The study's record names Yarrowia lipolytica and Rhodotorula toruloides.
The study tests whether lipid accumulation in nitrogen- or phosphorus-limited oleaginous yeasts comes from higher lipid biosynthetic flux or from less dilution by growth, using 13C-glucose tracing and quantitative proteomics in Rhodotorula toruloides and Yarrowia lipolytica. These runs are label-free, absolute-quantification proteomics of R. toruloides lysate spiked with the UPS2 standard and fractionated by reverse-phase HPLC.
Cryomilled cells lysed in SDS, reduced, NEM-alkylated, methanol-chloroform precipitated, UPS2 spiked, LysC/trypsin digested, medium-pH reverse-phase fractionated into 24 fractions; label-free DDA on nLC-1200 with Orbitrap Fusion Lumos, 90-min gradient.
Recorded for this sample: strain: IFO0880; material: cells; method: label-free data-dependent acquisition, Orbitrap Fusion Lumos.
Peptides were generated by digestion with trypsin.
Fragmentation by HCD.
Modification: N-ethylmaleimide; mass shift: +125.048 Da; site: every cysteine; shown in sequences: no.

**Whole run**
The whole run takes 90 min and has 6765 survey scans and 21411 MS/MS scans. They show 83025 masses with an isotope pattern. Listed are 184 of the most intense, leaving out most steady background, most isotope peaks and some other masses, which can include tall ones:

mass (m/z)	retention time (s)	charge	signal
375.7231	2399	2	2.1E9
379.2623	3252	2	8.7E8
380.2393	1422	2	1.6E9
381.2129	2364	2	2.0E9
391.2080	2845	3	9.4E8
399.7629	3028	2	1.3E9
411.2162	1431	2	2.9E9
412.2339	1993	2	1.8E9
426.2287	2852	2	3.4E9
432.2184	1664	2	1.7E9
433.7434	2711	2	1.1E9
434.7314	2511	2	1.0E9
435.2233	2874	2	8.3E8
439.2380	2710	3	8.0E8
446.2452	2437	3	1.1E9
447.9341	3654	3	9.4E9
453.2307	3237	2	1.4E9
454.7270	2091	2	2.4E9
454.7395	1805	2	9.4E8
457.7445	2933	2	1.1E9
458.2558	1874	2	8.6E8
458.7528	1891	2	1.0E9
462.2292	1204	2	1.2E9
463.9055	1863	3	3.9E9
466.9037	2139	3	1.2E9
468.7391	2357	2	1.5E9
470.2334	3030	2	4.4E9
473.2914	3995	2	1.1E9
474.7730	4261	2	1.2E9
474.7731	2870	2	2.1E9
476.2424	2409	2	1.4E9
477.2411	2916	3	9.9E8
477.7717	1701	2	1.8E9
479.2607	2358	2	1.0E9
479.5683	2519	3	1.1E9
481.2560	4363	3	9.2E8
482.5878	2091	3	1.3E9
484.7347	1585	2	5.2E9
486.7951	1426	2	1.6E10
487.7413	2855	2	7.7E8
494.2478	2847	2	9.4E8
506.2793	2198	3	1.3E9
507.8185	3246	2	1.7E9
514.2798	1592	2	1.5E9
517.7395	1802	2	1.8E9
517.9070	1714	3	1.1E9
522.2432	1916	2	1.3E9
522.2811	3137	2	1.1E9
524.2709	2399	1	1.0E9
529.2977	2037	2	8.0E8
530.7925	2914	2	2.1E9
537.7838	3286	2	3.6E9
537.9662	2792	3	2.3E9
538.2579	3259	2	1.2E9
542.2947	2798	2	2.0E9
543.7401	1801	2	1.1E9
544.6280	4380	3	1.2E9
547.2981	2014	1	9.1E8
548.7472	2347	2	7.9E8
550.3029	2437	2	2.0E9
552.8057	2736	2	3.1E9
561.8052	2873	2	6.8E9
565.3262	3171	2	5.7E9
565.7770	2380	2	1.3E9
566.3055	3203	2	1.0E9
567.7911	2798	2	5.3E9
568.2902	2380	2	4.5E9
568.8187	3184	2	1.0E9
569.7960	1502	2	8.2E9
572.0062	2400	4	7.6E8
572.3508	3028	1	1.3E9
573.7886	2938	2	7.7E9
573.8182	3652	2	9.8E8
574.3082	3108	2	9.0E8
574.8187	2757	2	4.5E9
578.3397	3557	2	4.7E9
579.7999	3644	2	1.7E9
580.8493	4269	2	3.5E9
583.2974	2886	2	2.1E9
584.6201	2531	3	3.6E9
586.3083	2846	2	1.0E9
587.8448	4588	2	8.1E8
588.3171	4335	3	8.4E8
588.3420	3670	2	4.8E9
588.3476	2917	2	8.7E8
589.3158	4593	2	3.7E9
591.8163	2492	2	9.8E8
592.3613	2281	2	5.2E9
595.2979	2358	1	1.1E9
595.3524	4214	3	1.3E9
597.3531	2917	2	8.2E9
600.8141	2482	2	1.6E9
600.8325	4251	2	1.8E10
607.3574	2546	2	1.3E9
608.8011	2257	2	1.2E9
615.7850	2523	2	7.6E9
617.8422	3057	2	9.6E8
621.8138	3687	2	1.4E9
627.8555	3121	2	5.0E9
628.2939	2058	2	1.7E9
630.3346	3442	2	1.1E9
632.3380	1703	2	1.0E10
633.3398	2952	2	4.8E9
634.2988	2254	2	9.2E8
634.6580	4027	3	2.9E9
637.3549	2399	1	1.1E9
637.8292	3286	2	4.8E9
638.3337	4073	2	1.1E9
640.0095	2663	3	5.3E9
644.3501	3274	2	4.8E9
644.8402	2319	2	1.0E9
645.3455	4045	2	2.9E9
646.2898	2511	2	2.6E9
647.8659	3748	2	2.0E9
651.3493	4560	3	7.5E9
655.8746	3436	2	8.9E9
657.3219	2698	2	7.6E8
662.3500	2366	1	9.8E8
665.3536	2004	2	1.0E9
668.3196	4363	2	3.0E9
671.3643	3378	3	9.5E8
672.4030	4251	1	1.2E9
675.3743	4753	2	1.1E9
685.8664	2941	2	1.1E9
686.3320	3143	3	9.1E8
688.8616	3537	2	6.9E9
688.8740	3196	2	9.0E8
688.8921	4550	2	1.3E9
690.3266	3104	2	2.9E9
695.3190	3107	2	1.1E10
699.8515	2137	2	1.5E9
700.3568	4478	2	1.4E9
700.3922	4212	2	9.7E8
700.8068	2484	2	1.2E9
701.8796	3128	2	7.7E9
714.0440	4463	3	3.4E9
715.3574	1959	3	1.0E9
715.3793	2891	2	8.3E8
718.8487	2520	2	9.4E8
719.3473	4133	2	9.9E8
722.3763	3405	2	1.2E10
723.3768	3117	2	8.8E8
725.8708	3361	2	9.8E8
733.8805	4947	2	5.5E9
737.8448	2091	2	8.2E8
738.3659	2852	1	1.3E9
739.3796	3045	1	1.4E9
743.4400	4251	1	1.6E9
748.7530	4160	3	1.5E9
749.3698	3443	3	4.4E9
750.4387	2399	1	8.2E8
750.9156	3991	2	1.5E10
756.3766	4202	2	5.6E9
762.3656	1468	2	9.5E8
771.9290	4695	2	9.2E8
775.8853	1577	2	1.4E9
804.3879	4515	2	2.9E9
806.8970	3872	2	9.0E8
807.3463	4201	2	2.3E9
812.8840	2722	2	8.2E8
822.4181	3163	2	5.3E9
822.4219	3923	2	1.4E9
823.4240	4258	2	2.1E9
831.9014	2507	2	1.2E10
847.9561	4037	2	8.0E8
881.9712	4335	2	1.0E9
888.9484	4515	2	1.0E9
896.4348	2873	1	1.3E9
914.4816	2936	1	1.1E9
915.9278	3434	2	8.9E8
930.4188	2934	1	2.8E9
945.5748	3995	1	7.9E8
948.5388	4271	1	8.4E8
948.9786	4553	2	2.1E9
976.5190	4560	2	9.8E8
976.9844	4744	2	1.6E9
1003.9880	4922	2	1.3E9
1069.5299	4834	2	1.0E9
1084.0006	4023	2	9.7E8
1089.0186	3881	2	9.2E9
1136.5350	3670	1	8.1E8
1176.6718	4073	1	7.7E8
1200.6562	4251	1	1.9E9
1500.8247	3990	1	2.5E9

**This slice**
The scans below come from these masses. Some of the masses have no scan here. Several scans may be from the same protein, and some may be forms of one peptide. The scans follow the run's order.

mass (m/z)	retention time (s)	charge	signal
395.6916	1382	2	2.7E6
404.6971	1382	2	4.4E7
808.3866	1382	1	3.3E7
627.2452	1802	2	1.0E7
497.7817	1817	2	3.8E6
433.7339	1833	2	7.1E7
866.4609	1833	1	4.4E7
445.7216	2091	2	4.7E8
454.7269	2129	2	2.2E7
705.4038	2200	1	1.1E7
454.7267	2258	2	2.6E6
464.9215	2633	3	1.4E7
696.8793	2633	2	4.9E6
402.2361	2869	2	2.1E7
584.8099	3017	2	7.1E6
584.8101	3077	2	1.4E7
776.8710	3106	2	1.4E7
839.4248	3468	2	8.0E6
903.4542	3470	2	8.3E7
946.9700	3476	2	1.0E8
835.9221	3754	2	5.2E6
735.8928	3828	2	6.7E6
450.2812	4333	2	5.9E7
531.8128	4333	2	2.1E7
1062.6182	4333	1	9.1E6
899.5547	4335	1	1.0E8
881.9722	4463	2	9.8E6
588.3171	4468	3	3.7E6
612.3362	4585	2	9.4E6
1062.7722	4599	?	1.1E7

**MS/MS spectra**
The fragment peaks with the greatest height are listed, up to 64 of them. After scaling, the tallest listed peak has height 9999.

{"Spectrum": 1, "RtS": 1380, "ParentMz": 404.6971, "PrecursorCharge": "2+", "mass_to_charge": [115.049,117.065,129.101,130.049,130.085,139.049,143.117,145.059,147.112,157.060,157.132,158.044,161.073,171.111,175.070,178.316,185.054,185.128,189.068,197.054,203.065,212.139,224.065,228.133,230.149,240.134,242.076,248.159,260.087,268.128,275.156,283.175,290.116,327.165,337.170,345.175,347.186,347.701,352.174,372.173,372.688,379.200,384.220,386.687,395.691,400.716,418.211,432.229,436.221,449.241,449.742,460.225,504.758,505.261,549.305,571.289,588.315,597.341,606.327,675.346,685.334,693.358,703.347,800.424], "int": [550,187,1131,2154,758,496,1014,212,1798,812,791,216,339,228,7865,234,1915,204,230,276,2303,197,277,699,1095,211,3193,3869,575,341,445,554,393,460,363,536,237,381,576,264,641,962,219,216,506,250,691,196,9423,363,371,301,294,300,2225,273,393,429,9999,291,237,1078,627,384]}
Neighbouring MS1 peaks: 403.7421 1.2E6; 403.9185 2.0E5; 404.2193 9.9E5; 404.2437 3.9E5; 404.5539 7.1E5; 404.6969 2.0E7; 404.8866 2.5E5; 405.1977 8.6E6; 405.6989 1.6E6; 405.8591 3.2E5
Fragment assignments: y6 606.327 | y4 436.221 | a2 175.070 | y2 248.159 | b3-H2O 242.076 | b2 203.065 | y5 549.305 | b2-H2O 185.054 | y1 147.112 | y1-H2O 129.101 | y2-H2O 230.149 | y7 693.358 | internal-GI-CO 143.117 | y3 379.200 | y1-NH3 130.085 | internal-GIG 228.133 | y4-H2O 418.211 | b3 260.087 | parent-H2O(2+) 395.691 | y5(2+) 275.156 | internal-GMT 290.116 | y6-H2O 588.315 | internal-GM-CO 161.073 | y7-H2O 675.346 | y7(2+) 347.186 | internal-GM 189.068 | internal-GI 171.111 | internal-SG 145.059 | internal-SG-CO 117.065
Interpretation: DSGIGMTK (very strong, 99%)
From: Hsp90 protein-domain containing protein (AAT19DRAFT_11492, A0A2S9ZWY4)

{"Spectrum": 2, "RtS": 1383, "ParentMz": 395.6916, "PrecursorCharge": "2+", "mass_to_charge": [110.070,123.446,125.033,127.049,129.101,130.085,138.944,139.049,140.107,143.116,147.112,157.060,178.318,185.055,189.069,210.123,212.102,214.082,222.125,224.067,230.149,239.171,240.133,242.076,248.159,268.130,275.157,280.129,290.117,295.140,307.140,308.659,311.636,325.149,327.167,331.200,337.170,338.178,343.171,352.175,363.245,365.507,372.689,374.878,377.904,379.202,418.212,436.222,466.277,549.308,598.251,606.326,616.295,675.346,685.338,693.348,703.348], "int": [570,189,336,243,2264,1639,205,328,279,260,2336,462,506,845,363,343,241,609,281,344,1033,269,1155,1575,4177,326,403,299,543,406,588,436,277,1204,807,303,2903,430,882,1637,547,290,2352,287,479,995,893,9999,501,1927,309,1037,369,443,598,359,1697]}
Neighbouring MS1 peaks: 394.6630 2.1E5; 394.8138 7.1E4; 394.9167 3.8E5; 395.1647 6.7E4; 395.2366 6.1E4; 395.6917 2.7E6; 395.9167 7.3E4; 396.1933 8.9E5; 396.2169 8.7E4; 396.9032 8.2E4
Relative to scan 1, the neutral mass is about 18.01 Da lighter. Recurring here: scan 1's y1, y2, y3, y4, y5, y5(2+) and y6. Shifted by that mass, divided by the ion's charge: that scan's b2 to 185.055, b3 to 242.076, y7 to 675.346, y7(2+) to 338.178.
Fragment assignments: y4 436.222 | y2 248.159 | y1 147.112 | y1-H2O 129.101 | y5 549.308 | y1-NH3 130.085 | b3 242.076 | internal-S[-18.0106]GI 240.133 | y6 606.326 | y2-H2O 230.149 | y3 379.202 | y4-H2O 418.212 | b2 185.055 | a3 214.082 | internal-GMT 290.117 | a2 157.060 | y7 675.346 | y7(2+) 338.178 | y5(2+) 275.157 | internal-GM 189.069 | b3-H2O 224.067 | internal-S[-18.0106]GI-H2O 222.125 | internal-S[-18.0106]G 127.049
Interpretation: DS[-18.0106]GIGMTK (moderate, 70%); or D[-18.0106]SGIGMTK (very weak, 15%)
These differ only in where the modification sits.
From: Hsp90 protein-domain containing protein (AAT19DRAFT_11492, A0A2S9ZWY4)

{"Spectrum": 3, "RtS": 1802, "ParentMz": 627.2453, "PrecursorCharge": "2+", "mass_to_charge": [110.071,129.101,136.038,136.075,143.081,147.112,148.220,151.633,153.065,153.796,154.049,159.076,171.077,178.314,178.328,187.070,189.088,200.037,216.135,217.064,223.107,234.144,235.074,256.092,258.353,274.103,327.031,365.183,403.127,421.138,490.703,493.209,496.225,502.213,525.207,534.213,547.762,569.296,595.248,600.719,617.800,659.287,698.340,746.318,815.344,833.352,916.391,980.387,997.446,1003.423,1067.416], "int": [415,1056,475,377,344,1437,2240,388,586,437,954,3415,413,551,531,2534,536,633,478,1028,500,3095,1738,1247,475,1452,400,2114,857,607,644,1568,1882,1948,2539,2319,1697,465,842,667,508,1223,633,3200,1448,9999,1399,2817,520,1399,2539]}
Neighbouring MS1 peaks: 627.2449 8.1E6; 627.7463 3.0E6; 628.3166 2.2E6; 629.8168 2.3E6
Fragment assignments: y7 833.352 | a2 159.076 | y6 746.318 | y2 234.144 | y8 980.387 | y9-H2O(2+) 525.207 | y9 1067.416 | b2 187.070 | y9(2+) 534.213 | y3 365.183 | y9-CH4SO(2+) 502.213 | y4 496.225 | internal-SM[+15.9949] 235.074 | b3 274.103 | y7-H2O 815.344 | y1 147.112 | y8-CH4SO 916.391 | y9-CH4SO 1003.423 | b3-H2O 256.092 | y5 659.287 | y1-H2O 129.101 | internal-SM[+15.9949]-H2O 217.064 | b4-H2O 403.127 | parent-CH4SO(2+) 595.248 | y8(2+) 490.703 | b4 421.138 | y2-H2O 216.135 | imm(Y) 136.075
Interpretation: DASM[+15.9949]SSYMMSK (very strong, 99%)
From: Hsp90 protein-domain containing protein (AAT19DRAFT_11492, A0A2S9ZWY4)

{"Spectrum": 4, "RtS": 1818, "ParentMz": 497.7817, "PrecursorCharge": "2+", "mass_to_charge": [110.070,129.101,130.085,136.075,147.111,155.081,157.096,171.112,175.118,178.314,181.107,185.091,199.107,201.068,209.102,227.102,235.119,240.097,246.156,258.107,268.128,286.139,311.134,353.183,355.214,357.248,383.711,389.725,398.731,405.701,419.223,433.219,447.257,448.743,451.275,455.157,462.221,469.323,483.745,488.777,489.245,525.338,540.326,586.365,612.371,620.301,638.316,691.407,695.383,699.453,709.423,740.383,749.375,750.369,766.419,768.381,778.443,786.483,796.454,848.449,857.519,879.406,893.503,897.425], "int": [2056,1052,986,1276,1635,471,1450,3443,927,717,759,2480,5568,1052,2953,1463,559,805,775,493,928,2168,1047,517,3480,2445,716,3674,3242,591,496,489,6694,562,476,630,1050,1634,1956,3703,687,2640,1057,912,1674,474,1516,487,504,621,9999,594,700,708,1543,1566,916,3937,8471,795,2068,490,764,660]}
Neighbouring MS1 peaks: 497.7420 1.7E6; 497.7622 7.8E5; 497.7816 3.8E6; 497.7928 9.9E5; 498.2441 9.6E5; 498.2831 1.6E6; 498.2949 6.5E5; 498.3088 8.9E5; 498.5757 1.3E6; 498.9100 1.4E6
Fragment assignments: y7 709.423 | y8 796.454 | y9(2+) 447.257 | b2 199.107 | parent-H2O(2+) 488.777 | y8-H2O(2+) 389.725 | y7(2+) 355.214 | a2 171.112 | y8(2+) 398.731 | y5 525.338 | internal-PS 185.091 | y3 357.248 | b3 286.139 | y6 612.371 | y1 147.111 | b7 638.316 | internal-PS-CO 157.096 | y1-H2O 129.101 | y1-NH3 130.085 | b3-H2O 268.128 | y8-H2O 778.443 | b9 848.449 | y9 893.503 | internal-PSPA 353.183 | y7-H2O 691.407 | b7-H2O 620.301
Interpretation: TPSPSPAPLK (very strong, 99%)
From: Small ribosomal subunit protein mS38 (AAT19DRAFT_15849, A0A2T0A584)

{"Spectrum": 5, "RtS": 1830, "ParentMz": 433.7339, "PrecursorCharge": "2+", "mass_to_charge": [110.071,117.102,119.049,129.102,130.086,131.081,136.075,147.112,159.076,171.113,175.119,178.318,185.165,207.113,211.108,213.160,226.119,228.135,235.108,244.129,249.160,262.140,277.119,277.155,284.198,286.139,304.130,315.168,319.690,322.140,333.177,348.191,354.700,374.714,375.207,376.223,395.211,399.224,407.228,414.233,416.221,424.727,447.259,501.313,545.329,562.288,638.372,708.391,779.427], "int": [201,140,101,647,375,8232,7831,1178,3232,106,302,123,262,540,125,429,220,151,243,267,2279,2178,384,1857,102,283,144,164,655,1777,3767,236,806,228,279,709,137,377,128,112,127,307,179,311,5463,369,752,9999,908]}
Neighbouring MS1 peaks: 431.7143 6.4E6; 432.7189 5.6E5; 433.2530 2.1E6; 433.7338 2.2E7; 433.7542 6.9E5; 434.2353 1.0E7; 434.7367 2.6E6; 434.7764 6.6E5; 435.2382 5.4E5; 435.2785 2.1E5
Fragment assignments: y6 708.391 | a2 131.081 | imm(Y) 136.075 | y5 545.329 | y3 333.177 | b2 159.076 | internal-YL-CO 249.160 | y2 262.140 | internal-YL 277.155 | b3 322.140 | y1 147.112 | y7 779.427 | y6(2+) 354.700 | internal-YLV 376.223 | y1-H2O 129.102 | internal-AY-CO 207.113 | internal-LV 213.160 | internal-LVAD 399.224 | y1-NH3 130.086 | parent-H2O(2+) 424.727 | internal-VAD 286.139 | y2-H2O 244.129 | internal-LV-CO 185.165 | internal-AY 235.108 | internal-AYL 348.191 | internal-AYLV 447.259 | y3-H2O 315.168 | b3-H2O 304.130 | y4-H2O 414.233 | internal-VA 171.113 | internal-LVA 284.198
Interpretation: SAYLVADK (very strong, 99%)
From: Hsp90 protein-domain containing protein (AAT19DRAFT_11492, A0A2S9ZWY4)

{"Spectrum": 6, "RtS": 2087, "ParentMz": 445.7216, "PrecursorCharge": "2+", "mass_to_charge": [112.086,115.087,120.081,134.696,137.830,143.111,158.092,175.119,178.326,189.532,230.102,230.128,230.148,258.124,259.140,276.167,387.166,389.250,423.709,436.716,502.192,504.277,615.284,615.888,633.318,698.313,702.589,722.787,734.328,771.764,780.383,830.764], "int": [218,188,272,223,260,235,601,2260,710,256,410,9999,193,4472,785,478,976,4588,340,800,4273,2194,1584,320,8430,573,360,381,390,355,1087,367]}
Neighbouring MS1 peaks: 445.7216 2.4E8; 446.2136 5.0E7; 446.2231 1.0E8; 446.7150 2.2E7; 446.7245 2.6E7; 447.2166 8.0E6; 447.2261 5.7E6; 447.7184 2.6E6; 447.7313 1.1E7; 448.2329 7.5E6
Fragment assignments: nothing assigned
Interpretation: no confident match

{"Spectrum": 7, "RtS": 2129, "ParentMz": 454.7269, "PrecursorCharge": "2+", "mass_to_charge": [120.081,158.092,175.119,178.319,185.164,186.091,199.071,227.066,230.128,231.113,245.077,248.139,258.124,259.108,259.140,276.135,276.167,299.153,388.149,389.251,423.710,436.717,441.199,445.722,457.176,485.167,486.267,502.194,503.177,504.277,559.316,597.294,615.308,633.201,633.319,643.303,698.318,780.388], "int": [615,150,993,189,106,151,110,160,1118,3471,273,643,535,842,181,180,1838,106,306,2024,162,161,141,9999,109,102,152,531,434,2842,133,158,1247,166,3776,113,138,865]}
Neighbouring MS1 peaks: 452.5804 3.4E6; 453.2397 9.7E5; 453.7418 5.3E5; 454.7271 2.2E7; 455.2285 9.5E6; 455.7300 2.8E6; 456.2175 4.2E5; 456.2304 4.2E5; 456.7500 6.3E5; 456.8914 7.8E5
Fragment assignments: parent-H2O(2+) 445.722 | y5 633.319 | y4 504.277 | y3 389.251 | y2 276.167 | y5-H2O 615.308 | y1 175.119 | y6 780.388 | b2-NH3 259.108 | a2 248.139 | imm(F) 120.081 | b2-H2O 258.124 | b4-H2O 502.194 | b4-NH3 503.177 | b3-NH3 388.149 | internal-ED 245.077 | y2-NH3 259.140 | b2 276.135 | internal-ED-H2O 227.066 | y4-H2O 486.267 | y1-NH3 158.092
Interpretation: QFEDLTR (very strong, 99%)
From: Hsp90 protein-domain containing protein (AAT19DRAFT_11492, A0A2S9ZWY4)

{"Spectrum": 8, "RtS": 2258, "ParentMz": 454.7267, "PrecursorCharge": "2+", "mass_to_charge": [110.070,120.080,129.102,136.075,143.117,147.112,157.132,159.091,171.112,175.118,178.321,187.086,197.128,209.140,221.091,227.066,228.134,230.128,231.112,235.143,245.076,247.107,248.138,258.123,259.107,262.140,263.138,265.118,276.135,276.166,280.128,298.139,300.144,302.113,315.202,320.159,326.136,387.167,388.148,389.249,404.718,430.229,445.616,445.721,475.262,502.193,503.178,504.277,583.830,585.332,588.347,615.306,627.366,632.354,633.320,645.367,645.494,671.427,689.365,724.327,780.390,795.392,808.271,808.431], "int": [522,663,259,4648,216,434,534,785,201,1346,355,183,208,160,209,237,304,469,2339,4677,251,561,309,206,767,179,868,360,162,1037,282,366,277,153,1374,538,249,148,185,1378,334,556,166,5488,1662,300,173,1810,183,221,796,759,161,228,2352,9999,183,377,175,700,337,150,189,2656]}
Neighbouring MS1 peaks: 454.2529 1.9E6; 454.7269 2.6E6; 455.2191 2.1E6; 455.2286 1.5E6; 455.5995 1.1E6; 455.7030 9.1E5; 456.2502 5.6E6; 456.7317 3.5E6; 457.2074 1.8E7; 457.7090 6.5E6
The same precursor as scan 7, but 2 min later. Recurring here: that scan's b2, y1, y2, y3, y4, y5 and y6.
Fragment assignments: parent-H2O(2+) 445.721 | y5 633.320 | y4 504.277 | y3 389.249 | y1 175.118 | y2 276.166 | b2-NH3 259.107 | y5-H2O 615.306 | imm(F) 120.080 | y6 780.390 | a2 248.138 | b4-H2O 502.193 | b2-H2O 258.123 | b3-NH3 388.148 | b4-NH3 503.178 | b2 276.135 | b3-H2O 387.167
Interpretation: QFEDLTR (very strong, 99%)
From: Hsp90 protein-domain containing protein (AAT19DRAFT_11492, A0A2S9ZWY4)
Apparently also in the isolation window: VYGLSNVR, 2+, precursor 454.25. Ions: b2 263.138 | b3 320.159 | y4 475.262 | y5 588.347 | y6 645.367 | y7 808.431

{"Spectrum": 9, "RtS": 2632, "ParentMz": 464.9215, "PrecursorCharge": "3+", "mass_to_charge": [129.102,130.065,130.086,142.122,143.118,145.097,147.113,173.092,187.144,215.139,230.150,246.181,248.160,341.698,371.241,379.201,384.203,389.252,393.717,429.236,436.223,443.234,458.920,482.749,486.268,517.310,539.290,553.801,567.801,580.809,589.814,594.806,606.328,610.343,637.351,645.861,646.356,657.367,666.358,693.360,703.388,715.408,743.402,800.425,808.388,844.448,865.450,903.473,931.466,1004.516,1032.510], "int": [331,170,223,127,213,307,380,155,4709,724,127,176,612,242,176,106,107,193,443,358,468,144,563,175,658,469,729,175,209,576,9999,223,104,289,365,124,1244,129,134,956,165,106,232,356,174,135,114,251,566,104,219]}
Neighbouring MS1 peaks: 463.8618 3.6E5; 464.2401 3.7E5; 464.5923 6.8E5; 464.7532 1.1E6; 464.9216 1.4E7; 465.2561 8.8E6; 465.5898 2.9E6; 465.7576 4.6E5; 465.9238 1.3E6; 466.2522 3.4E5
Compared with scan 1, the neutral mass is about 584.36 Da heavier. The peaks in common include that scan's y1, y2, y3, y4, y6 and y7. Shifted by that mass: that scan's b3 to 844.448 (b8 here).
Fragment assignments: y11(2+) 589.814 | a2 187.144 | y12(2+) 646.356 | y7 693.360 | y10(2+) 539.290 | b2 215.139 | internal-TIRD 486.268 | y2 248.160 | y11-H2O(2+) 580.809 | parent-H2O(3+) 458.920 | y4 436.223 | y1 147.113 | y12-H2O(2+) 637.351 | y1-H2O 129.102 | b6-H2O(2+) 341.698 | y1-NH3 130.086 | internal-TIR 371.241 | y9(2+) 482.749 | y8 808.388 | b8 844.448 | y2-H2O 230.150 | y3 379.201 | y6 606.328
Interpretation: TLTIRDSGIGMTK (very strong, 99%)
From: Hsp90 protein-domain containing protein (AAT19DRAFT_11492, A0A2S9ZWY4)

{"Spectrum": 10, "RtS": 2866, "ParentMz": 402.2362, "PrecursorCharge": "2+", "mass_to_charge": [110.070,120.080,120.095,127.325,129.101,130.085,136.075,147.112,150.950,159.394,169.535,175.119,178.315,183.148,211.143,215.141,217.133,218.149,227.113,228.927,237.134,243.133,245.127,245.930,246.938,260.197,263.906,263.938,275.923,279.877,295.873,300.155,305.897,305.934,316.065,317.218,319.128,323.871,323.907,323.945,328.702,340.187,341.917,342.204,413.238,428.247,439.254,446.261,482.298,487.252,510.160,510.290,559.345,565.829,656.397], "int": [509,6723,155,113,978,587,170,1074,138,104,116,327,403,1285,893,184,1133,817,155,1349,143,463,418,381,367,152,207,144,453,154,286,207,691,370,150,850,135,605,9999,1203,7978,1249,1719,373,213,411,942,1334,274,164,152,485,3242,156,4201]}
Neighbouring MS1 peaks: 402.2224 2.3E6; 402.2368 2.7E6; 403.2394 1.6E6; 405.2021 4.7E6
Fragment assignments: y6(2+) 328.702 | imm(F) 120.080 | y6 656.397 | y5 559.345 | y4 446.261 | internal-PL-CO 183.148 | internal-PLE 340.187 | a2 217.133 | y1 147.112 | y1-H2O 129.101 | internal-PLEV 439.254 | internal-PL 211.143 | y3 317.218 | y2 218.149 | y1-NH3 130.085 | internal-PLEVA 510.290 | internal-LE 243.133 | b2 245.127 | y4-H2O 428.247 | internal-LEV 342.204 | internal-LEVA 413.238 | internal-EVA 300.155 | internal-LE-CO 215.141 | b4 487.252
Interpretation: FPLEVAK (very strong, 99%)
From: NADH:flavin oxidoreductase/NADH oxidase N-terminal domain-containing protein (FGENESH: predicted gene_3.537, A0A0K3CCE2)

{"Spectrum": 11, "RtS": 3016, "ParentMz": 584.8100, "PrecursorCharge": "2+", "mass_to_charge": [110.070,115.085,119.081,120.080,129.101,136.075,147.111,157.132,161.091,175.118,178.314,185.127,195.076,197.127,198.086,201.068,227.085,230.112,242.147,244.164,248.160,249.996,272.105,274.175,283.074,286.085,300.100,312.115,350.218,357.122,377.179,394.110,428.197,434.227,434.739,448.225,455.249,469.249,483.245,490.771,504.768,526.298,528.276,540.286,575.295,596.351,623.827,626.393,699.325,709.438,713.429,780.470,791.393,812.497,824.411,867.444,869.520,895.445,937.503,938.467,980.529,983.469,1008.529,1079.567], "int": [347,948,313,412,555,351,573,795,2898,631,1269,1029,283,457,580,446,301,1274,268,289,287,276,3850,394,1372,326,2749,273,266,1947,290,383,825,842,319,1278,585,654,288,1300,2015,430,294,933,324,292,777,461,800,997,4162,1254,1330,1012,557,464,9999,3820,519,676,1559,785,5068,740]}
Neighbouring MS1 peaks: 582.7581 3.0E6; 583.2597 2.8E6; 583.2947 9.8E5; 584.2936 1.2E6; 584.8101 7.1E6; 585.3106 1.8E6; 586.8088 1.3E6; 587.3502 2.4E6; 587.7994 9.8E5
Fragment assignments: y9 869.520 | b9 1008.529 | y7 713.429 | a2 272.105 | b8 895.445 | y2 161.091 | b2 300.100 | b9(2+) 504.768 | b3 357.122 | a9 980.529 | b8(2+) 448.225 | internal-IA 185.127 | y8 812.497 | b10(2+) 540.286 | b6 699.325 | internal-IA-CO 157.132 | b10 1079.567 | a8 867.444 | y6 626.393 | internal-PV 197.127 | y3 274.175 | internal-CG 286.085
Interpretation: ACGVSRPVIAA (very strong, 99%)
From: 13 kDa ribonucleoprotein-associated protein (AAT19DRAFT_15467, A0A2T0A7C2)

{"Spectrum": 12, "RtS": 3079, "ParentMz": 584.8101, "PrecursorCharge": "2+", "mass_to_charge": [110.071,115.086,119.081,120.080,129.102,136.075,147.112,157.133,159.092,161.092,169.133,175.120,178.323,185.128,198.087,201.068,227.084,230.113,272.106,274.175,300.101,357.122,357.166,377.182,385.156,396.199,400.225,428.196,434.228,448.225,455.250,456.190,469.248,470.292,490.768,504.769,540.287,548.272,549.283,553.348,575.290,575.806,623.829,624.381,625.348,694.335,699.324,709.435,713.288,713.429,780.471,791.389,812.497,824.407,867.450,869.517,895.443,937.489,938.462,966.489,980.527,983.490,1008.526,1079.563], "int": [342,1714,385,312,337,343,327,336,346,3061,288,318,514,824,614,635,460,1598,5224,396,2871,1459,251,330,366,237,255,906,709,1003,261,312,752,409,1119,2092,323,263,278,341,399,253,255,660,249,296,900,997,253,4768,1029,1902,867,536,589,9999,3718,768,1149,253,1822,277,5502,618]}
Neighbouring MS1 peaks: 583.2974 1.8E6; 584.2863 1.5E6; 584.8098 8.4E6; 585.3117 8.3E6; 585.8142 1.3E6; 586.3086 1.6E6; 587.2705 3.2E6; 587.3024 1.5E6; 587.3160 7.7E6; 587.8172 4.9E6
The same precursor as scan 11. Shared peaks include that scan's b9(2+), b10, b10(2+), y2, y3, y7, y8 and y9.
Fragment assignments: y9 869.517 | b9 1008.526 | a2 272.106 | y7 713.429 | b8 895.443 | y2 161.092 | b2 300.101 | b9(2+) 504.769 | a9 980.527 | b3 357.122 | b8(2+) 448.225 | a4 428.196 | b6 699.324 | y8 812.497 | internal-IA 185.128 | b10 1079.563 | a8 867.450 | y5 470.292 | y3 274.175 | internal-CGV 385.156 | internal-IA-CO 157.133 | b10(2+) 540.287 | b4 456.190 | parent-H2O(2+) 575.806
Interpretation: ACGVSRPVIAA (very strong, 99%)
From: 13 kDa ribonucleoprotein-associated protein (AAT19DRAFT_15467, A0A2T0A7C2)

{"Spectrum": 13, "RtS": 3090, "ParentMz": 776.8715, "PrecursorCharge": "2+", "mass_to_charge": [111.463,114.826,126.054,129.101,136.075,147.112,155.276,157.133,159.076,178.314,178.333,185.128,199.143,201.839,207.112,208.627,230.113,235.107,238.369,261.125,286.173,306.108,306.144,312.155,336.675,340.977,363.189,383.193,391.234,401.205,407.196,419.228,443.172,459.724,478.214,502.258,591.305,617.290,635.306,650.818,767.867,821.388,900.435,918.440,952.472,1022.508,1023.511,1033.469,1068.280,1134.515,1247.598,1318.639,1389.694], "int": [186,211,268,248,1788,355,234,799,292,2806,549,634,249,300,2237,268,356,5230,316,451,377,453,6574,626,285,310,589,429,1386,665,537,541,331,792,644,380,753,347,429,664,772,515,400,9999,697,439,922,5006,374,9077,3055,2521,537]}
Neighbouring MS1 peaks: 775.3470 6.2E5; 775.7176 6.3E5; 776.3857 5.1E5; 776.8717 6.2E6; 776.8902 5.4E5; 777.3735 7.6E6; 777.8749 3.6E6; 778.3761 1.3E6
Fragment assignments: y8 918.440 | y10 1134.515 | b3 306.144 | b2 235.107 | y9 1033.469 | y11 1247.598 | y12 1318.639 | a2 207.112 | imm(Y) 136.075 | a4 391.234 | internal-AL-CO 157.133 | y8(2+) 459.724 | parent-H2O(2+) 767.867 | y5 591.305 | internal-ALTD 401.205 | y12-H2O(2+) 650.818 | y4 478.214 | internal-AL 185.128 | y3 363.189 | b4 419.228 | y7 821.388 | b6 635.306 | y8-H2O 900.435 | y1 147.112 | b6-H2O 617.290 | y1-H2O 129.101
Interpretation: YAALTDPTQ[+0.9840]LDSEK (strong, 95%)
From: Hsp90 protein-domain containing protein (AAT19DRAFT_11492, A0A2S9ZWY4)

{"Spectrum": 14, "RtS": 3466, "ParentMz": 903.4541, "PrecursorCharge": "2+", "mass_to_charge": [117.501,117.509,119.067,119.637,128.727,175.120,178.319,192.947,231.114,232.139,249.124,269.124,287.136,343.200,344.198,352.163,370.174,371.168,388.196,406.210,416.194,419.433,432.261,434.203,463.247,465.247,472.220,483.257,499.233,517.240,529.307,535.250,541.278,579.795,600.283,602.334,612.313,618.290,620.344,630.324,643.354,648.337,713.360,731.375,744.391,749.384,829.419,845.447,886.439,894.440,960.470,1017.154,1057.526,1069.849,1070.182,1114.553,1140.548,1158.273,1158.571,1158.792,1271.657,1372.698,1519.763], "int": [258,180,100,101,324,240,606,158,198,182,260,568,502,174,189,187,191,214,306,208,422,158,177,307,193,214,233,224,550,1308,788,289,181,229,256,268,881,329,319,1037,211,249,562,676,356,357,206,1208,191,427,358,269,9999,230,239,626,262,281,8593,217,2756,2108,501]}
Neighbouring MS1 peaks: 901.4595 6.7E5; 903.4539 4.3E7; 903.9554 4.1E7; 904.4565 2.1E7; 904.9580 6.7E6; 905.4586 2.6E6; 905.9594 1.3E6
Fragment assignments: y10 1057.526 | y11 1158.571 | y12 1271.657 | y13 1372.698 | b6-H2O 517.240 | y8 845.447 | b7-H2O 630.324 | y5 529.307 | b8-H2O 731.375 | b4-H2O 269.124 | b4 287.136 | y14 1519.763 | parent-H2O(2+) 894.440 | b5-H2O 416.194 | y9 960.470 | b8 749.384 | y7 744.391 | a7 620.344 | b5 434.203 | b6 535.250 | y11-H2O 1140.548 | internal-TF 249.124 | b7 648.337 | y1 175.120 | y9-NH3(2+) 472.220 | y11(2+) 579.795 | y6 643.354 | a5 406.210 | internal-TF-H2O 231.114 | y2 232.139 | y4 432.261
Interpretation: AGGTFTITPDTTNPSLGR (very strong, 99%)
From: Hsp90 protein-domain containing protein (AAT19DRAFT_11492, A0A2S9ZWY4)

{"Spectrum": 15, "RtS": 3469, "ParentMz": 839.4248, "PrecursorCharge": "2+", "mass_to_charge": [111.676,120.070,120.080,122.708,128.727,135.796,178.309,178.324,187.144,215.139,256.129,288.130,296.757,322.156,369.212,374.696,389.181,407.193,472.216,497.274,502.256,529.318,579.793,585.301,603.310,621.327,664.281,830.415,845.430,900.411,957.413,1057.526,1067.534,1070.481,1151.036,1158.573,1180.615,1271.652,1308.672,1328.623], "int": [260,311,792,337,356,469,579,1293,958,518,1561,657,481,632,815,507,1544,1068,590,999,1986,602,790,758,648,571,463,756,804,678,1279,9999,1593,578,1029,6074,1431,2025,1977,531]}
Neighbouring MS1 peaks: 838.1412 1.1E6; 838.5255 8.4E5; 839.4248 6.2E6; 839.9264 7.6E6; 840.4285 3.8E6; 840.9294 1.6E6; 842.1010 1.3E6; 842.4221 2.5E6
Against scan 14, this peptide measures about 128.06 Da lighter. The two peak together, so the shorter may have broken off the longer in the ion source. Shared peaks include that scan's y5, y10, y11, y11(2+) and y12. Moved by the same mass: that scan's b6 to 407.193 (b4 here), b8 to 621.327 (b6 here).
Fragment assignments: y10 1057.526 | y11 1158.573 | y12 1271.652 | b4-H2O 389.181 | b4 407.193 | internal-TI-CO 187.144 | imm(F) 120.080 | y11(2+) 579.793 | parent-H2O(2+) 830.415 | b3-H2O 288.130 | b6-H2O 603.310 | y5 529.318 | b6 621.327 | internal-TI 215.139
Interpretation: GTFTITPDTTNPSLGR (strong, 90%)
From: Hsp90 protein-domain containing protein (AAT19DRAFT_11492, A0A2S9ZWY4)

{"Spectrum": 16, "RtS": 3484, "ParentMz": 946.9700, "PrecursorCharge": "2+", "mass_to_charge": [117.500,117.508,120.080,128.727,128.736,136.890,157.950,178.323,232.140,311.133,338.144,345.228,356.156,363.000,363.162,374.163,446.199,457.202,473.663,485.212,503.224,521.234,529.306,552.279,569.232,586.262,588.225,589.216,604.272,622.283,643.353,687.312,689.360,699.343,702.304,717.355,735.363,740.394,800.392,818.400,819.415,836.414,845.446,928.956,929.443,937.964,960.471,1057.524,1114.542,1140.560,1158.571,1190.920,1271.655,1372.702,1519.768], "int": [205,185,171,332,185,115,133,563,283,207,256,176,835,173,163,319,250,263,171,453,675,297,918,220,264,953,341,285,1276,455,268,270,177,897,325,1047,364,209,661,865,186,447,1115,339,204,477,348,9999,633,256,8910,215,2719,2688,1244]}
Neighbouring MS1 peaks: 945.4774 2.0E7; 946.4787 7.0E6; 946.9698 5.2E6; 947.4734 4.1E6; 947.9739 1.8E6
Relative to scan 14, the neutral mass is about 87.03 Da heavier. Recurring here: that scan's y6, y8, y9, y10, y11, y12, y13 and y14. Moved by the same mass: scan 14's b4 to 374.163 (b5 here), b5 to 521.234 (b6 here), b6 to 622.283 (b7 here), b7 to 735.363 (b8 here), b8 to 836.414 (b9 here).
Fragment assignments: y10 1057.524 | y11 1158.571 | y12 1271.655 | y13 1372.702 | b7-H2O 604.272 | y14 1519.768 | y8 845.446 | b8-H2O 717.355 | y5 529.306 | b9-H2O 818.400 | b5-H2O 356.156 | b6-H2O 503.224 | parent-H2O(2+) 937.964 | b7 622.283 | b9 836.414 | b8 735.363 | y9 960.471 | b5 374.163 | b6 521.234 | y2 232.140 | y6 643.353 | y11-H2O 1140.560 | imm(F) 120.080 | internal-GGTF 363.162
Interpretation: SAGGTFTITPDTTNPSLGR (very strong, 99%)
From: Hsp90 protein-domain containing protein (AAT19DRAFT_11492, A0A2S9ZWY4)

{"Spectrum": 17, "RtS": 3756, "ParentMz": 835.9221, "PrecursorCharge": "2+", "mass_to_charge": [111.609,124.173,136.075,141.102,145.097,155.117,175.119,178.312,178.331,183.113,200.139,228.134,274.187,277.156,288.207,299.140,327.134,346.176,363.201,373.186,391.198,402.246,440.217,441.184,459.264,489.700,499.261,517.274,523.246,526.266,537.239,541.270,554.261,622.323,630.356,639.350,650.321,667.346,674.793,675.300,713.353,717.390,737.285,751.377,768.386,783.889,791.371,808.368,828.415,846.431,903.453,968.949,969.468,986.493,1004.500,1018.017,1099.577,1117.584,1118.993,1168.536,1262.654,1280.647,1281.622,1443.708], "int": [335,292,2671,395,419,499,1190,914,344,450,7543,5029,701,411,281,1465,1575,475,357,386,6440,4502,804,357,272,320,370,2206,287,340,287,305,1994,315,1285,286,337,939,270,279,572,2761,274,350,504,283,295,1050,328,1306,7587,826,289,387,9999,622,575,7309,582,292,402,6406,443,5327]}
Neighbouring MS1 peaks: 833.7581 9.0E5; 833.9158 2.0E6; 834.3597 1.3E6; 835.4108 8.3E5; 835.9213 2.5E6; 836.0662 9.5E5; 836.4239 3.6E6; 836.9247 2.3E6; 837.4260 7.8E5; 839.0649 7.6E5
Fragment assignments: y9 1004.500 | y8 903.453 | a2 200.139 | y10 1117.584 | b3 391.198 | y11 1280.647 | y12 1443.708 | b2 228.134 | y3 402.246 | y6 717.390 | imm(Y) 136.075 | y4 517.274 | b4 554.261 | internal-YY 327.134 | internal-YY-CO 299.140 | y7 846.431 | y5 630.356 | y1 175.119 | b5 667.346 | internal-IYY 440.217 | y2 274.187 | y10-H2O 1099.577 | y12-H2O(2+) 713.353 | b6 768.386 | internal-IY 277.156 | y9-H2O 986.493 | b3-H2O 373.186 | y4-H2O 499.261 | a3 363.201 | a4 526.266 | b5-NH3 650.321 | y7-H2O 828.415 | b4-NH3 537.239 | a5 639.350
Interpretation: NIYYLTGESLN[+0.9840]QVR (strong, 95%)
From: Hsp90 protein-domain containing protein (AAT19DRAFT_11492, A0A2S9ZWY4)

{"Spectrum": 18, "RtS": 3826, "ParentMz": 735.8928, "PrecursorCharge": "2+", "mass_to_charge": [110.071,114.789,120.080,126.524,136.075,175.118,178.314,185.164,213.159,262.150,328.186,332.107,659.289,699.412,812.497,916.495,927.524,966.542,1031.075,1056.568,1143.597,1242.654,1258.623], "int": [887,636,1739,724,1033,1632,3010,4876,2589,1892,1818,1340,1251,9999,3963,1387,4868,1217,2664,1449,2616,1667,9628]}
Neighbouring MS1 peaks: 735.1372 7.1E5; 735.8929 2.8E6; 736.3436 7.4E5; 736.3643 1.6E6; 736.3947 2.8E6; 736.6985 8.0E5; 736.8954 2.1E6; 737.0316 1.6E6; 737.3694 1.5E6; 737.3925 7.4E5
Fragment assignments: y6 699.412 | y11 1258.623 | a2 185.164 | y8 927.524 | y7 812.497 | y10 1143.597 | b2 213.159 | y2 262.150 | b3 328.186 | y1 175.118 | y9 1056.568 | internal-DSE 332.107 | b6 659.289
Interpretation: IVDSEDLPLNISR (very strong, 99%)
From: Hsp90 protein-domain containing protein (AAT19DRAFT_11492, A0A2S9ZWY4)

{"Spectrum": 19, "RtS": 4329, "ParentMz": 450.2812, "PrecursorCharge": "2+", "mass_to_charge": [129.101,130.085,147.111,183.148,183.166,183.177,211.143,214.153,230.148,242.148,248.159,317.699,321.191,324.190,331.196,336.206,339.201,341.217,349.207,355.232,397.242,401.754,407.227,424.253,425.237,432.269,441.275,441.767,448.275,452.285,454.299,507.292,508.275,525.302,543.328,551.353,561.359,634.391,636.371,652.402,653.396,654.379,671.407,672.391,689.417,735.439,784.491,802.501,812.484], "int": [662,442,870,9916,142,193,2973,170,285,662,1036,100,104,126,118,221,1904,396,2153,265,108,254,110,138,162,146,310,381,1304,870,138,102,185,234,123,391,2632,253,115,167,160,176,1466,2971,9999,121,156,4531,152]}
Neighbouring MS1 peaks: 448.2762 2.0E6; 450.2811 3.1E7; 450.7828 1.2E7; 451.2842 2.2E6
Fragment assignments: y6 689.417 | a2 183.148 | y7 802.501 | b2 211.143 | y6-NH3 672.391 | y5 561.359 | y3 349.207 | b3 339.201 | y6-H2O 671.407 | y4 448.275 | y2 248.159 | b4 452.285 | y1 147.111 | y1-H2O 129.101 | internal-IQ 242.148 | y1-NH3 130.085 | internal-QLV 341.217 | b5 551.353 | parent-NH3(2+) 441.767 | parent-H2O(2+) 441.275 | y2-H2O 230.148 | internal-IQL 355.232 | y7(2+) 401.754 | b6-H2O 634.391 | y6-H2O(2+) 336.206 | internal-IQ-CO 214.153 | b6 652.402 | y7-H2O 784.491 | internal-IQLV 454.299 | b7-H2O 735.439 | y3-H2O 331.196 | b3-H2O 321.191
Interpretation: PIQLVTTK (very strong, 99%)
From: Hsp90 protein-domain containing protein (AAT19DRAFT_11492, A0A2S9ZWY4)

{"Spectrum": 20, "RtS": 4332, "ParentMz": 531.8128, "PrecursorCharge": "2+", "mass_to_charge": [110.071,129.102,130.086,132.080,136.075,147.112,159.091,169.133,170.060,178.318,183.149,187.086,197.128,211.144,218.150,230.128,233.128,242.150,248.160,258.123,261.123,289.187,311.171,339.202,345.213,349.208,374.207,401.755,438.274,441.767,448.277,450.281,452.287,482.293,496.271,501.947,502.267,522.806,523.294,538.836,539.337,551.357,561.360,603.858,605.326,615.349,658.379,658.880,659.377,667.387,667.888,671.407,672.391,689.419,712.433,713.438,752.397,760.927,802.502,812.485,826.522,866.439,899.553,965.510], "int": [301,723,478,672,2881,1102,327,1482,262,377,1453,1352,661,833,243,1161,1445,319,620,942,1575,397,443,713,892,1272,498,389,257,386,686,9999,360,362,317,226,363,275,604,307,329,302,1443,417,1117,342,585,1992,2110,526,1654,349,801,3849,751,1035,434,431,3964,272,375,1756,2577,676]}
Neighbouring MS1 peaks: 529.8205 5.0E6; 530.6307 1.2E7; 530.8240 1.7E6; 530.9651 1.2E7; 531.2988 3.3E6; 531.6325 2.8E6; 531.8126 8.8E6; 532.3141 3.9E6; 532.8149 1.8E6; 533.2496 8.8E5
Compared with scan 19, the neutral mass is about 163.06 Da heavier. The two peak together, so the shorter may have broken off the longer in the ion source. Recurring here: that scan's y1, y2, y3, y4, y5, y6, y7 and y7(2+). Shifted by that mass: scan 19's b2 to 374.207 (b3 here), b3 to 502.267 (b4 here), b4 to 615.349 (b5 here).
Fragment assignments: y8(2+) 450.281 | y7 802.502 | y6 689.419 | imm(Y) 136.075 | y8 899.553 | b2 261.123 | internal-PI-CO 183.149 | a2 233.128 | y5 561.360 | y3 349.208 | y1 147.112 | y6(2+) 345.213 | internal-PI 211.144 | y6-NH3 672.391 | y1-H2O 129.102 | internal-PIQ 339.202 | y4 448.277 | y2 248.160 | parent-NH3(2+) 523.294 | b3 374.207 | y1-NH3 130.086 | y7(2+) 401.755 | y8-NH3(2+) 441.767 | b4 502.267 | internal-PIQL 452.287 | y6-H2O 671.407 | b5 615.349 | internal-IQ 242.150 | internal-PIQLV 551.357 | parent-H2O(2+) 522.806
Interpretation: YPIQLVTTK (very strong, 99%)
From: Hsp90 protein-domain containing protein (AAT19DRAFT_11492, A0A2S9ZWY4)

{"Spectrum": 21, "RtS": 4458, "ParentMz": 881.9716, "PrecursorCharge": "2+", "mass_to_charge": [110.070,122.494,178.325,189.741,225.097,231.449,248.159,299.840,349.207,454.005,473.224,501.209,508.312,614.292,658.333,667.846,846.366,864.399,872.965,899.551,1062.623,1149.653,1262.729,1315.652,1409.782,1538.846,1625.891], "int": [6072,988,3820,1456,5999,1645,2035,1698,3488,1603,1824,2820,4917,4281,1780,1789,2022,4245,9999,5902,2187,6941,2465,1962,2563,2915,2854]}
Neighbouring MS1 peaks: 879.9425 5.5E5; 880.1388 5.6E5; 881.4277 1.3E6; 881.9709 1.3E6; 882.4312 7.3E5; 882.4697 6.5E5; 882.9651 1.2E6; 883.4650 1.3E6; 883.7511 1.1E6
Relative to scan 20, this peptide measures about 700.32 Da heavier. Recurring here: scan 20's y2, y3 and y8. Shifted by that mass: scan 20's b5 to 1315.652 (b11 here).
Fragment assignments: parent-H2O(2+) 872.965 | y10 1149.653 | imm(H) 110.070 | b2 225.097 | y8 899.551 | b5 614.292 | b7 864.399 | y3 349.207 | y13 1538.846 | y14 1625.891 | b4 501.209 | y12 1409.782 | y11 1262.729 | y9 1062.623 | y2 248.159 | b7-H2O 846.366 | b11 1315.652 | b11(2+) 658.333
Interpretation: HSEFISYPIQLVTTK (very strong, 99%)
From: Hsp90 protein-domain containing protein (AAT19DRAFT_11492, A0A2S9ZWY4)

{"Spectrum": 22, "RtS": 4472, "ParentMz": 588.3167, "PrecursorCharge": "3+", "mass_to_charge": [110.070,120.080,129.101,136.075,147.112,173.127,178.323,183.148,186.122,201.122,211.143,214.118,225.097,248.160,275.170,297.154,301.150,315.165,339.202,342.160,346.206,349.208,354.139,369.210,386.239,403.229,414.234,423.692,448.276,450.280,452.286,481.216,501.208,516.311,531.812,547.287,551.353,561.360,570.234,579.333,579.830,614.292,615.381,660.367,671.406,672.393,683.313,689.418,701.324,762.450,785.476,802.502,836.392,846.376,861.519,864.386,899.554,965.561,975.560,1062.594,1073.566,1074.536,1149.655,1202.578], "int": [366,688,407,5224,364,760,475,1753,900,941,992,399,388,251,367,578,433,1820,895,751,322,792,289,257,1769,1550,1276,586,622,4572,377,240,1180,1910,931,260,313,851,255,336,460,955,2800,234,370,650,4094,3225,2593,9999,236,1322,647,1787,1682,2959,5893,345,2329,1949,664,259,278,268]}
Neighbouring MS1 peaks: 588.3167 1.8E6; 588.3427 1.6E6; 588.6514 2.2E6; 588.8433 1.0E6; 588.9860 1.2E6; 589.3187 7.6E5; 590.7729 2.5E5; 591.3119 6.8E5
The same neutral mass as scan 21, in a different charge state and at about the same time. Recurring here: that scan's b2, b4, b5, b7, y2, y3, y8 and y10.
Fragment assignments: y8 899.554 | imm(Y) 136.075 | y8(2+) 450.280 | b6-H2O 683.313 | y6 689.418 | b7 864.386 | b6 701.324 | b7-H2O 846.376 | internal-PI-CO 183.148 | y7 802.502 | b4 501.208 | internal-PI 211.143 | b5 614.292 | y9(2+) 531.812 | internal-PIQ 339.202 | y5 561.360 | y3 349.208 | b6-H2O(2+) 342.160 | imm(F) 120.080 | y6-NH3 672.393 | a7 836.392 | y4 448.276 | b7-H2O(2+) 423.692 | y1-H2O 129.101 | b2 225.097 | internal-PIQL 452.286 | y6-H2O 671.406 | imm(H) 110.070 | y1 147.112 | internal-PIQLV 551.353 | b3 354.139 | y10 1149.655 | b10 1202.578 | y2 248.160 | y7-NH3 785.476
Interpretation: HSEFISYPIQLVTTK (very strong, 99%)
From: Hsp90 protein-domain containing protein (AAT19DRAFT_11492, A0A2S9ZWY4)
Apparently also in the isolation window: LSNVFVIGAGAK, 2+, precursor 588.34. Ions: b2 201.122 | y3 275.170 | b3 315.165 | y4 346.206 | y5 403.229 | b4 414.234 | y6 516.311 | y7 615.381 | b6 660.367 | y8 762.450 | y9 861.519 | y10 975.560 | y11 1062.594

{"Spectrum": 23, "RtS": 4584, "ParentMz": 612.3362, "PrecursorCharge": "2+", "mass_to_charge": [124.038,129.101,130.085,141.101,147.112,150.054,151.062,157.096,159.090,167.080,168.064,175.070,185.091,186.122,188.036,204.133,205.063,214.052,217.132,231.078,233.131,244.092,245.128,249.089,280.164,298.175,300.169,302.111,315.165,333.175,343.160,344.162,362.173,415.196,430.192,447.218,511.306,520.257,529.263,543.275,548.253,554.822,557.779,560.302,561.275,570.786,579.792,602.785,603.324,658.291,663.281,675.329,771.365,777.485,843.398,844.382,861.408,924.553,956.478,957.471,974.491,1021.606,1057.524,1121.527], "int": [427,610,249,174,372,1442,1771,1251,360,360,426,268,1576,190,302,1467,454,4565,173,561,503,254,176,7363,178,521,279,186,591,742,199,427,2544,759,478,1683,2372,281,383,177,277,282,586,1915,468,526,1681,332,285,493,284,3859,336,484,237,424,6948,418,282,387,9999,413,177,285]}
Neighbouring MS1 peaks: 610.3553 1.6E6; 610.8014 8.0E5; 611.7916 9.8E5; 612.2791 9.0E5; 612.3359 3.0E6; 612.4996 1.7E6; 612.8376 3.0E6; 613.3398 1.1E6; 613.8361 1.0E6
Fragment assignments: y8(2+) 511.306 | y1-H2O 129.101 | y6 777.485 | y7 924.553 | y8 1021.606 | y1 147.112 | y9(2+) 554.822 | a2 175.070 | y1-NH3 130.085
Interpretation: DSPFLEIFKK (strong, 90%)
From: Hsp90 protein-domain containing protein (AAT19DRAFT_11492, A0A2S9ZWY4)

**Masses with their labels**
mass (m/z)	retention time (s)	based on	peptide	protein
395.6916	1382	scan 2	DS[-18.0106]GIGMTK (site uncertain)	Hsp90 protein-domain containing protein (A0A2S9ZWY4)
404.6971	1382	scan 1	DSGIGMTK	Hsp90 protein-domain containing protein (A0A2S9ZWY4)
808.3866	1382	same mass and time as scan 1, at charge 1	DSGIGMTK	Hsp90 protein-domain containing protein (A0A2S9ZWY4)
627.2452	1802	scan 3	DASM[+15.9949]SSYMMSK	Hsp90 protein-domain containing protein (A0A2S9ZWY4)
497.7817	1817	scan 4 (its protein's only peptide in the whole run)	TPSPSPAPLK	Small ribosomal subunit protein mS38 (A0A2T0A584) (rests on one peptide)
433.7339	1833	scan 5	SAYLVADK	Hsp90 protein-domain containing protein (A0A2S9ZWY4)
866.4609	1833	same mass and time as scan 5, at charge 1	SAYLVADK	Hsp90 protein-domain containing protein (A0A2S9ZWY4)
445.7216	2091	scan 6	not assigned	-
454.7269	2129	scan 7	QFEDLTR	Hsp90 protein-domain containing protein (A0A2S9ZWY4)
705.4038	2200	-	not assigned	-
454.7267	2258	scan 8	QFEDLTR	Hsp90 protein-domain containing protein (A0A2S9ZWY4)
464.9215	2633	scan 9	TLTIRDSGIGMTK	Hsp90 protein-domain containing protein (A0A2S9ZWY4)
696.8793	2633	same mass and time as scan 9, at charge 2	TLTIRDSGIGMTK	Hsp90 protein-domain containing protein (A0A2S9ZWY4)
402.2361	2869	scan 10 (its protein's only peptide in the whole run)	FPLEVAK	NADH:flavin oxidoreductase/NADH oxidase N-terminal domain-containing protein (A0A0K3CCE2) (rests on one peptide)
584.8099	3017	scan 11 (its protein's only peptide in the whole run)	ACGVSRPVIAA	13 kDa ribonucleoprotein-associated protein (A0A2T0A7C2) (rests on one peptide)
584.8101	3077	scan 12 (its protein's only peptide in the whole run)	ACGVSRPVIAA	13 kDa ribonucleoprotein-associated protein (A0A2T0A7C2) (rests on one peptide)
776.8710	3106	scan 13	YAALTDPTQ[+0.9840]LDSEK	Hsp90 protein-domain containing protein (A0A2S9ZWY4)
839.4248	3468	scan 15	GTFTITPDTTNPSLGR	Hsp90 protein-domain containing protein (A0A2S9ZWY4)
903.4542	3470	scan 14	AGGTFTITPDTTNPSLGR	Hsp90 protein-domain containing protein (A0A2S9ZWY4)
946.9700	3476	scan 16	SAGGTFTITPDTTNPSLGR	Hsp90 protein-domain containing protein (A0A2S9ZWY4)
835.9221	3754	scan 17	NIYYLTGESLN[+0.9840]QVR	Hsp90 protein-domain containing protein (A0A2S9ZWY4)
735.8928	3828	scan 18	IVDSEDLPLNISR	Hsp90 protein-domain containing protein (A0A2S9ZWY4)
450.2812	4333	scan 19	PIQLVTTK	Hsp90 protein-domain containing protein (A0A2S9ZWY4)
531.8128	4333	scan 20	YPIQLVTTK	Hsp90 protein-domain containing protein (A0A2S9ZWY4)
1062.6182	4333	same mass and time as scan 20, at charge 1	YPIQLVTTK	Hsp90 protein-domain containing protein (A0A2S9ZWY4)
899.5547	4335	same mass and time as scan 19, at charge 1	PIQLVTTK	Hsp90 protein-domain containing protein (A0A2S9ZWY4)
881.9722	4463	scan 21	HSEFISYPIQLVTTK	Hsp90 protein-domain containing protein (A0A2S9ZWY4)
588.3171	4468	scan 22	HSEFISYPIQLVTTK	Hsp90 protein-domain containing protein (A0A2S9ZWY4)
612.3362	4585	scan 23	DSPFLEIFKK	Hsp90 protein-domain containing protein (A0A2S9ZWY4)
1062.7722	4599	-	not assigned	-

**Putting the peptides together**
- Scans 1, 2, 3, 5, 7, 8, 9, 13, 14, 15, 16, 17, 18, 19, 20, 21, 22 and 23: 15 peptides of Hsp90 protein-domain containing protein (AAT19DRAFT_11492, A0A2S9ZWY4). These scans cover residues 146-159, 173-185, 225-232, 250-268, 296-310, 455-467, 557-580, 634-640 and 688-698 of its 797 residues.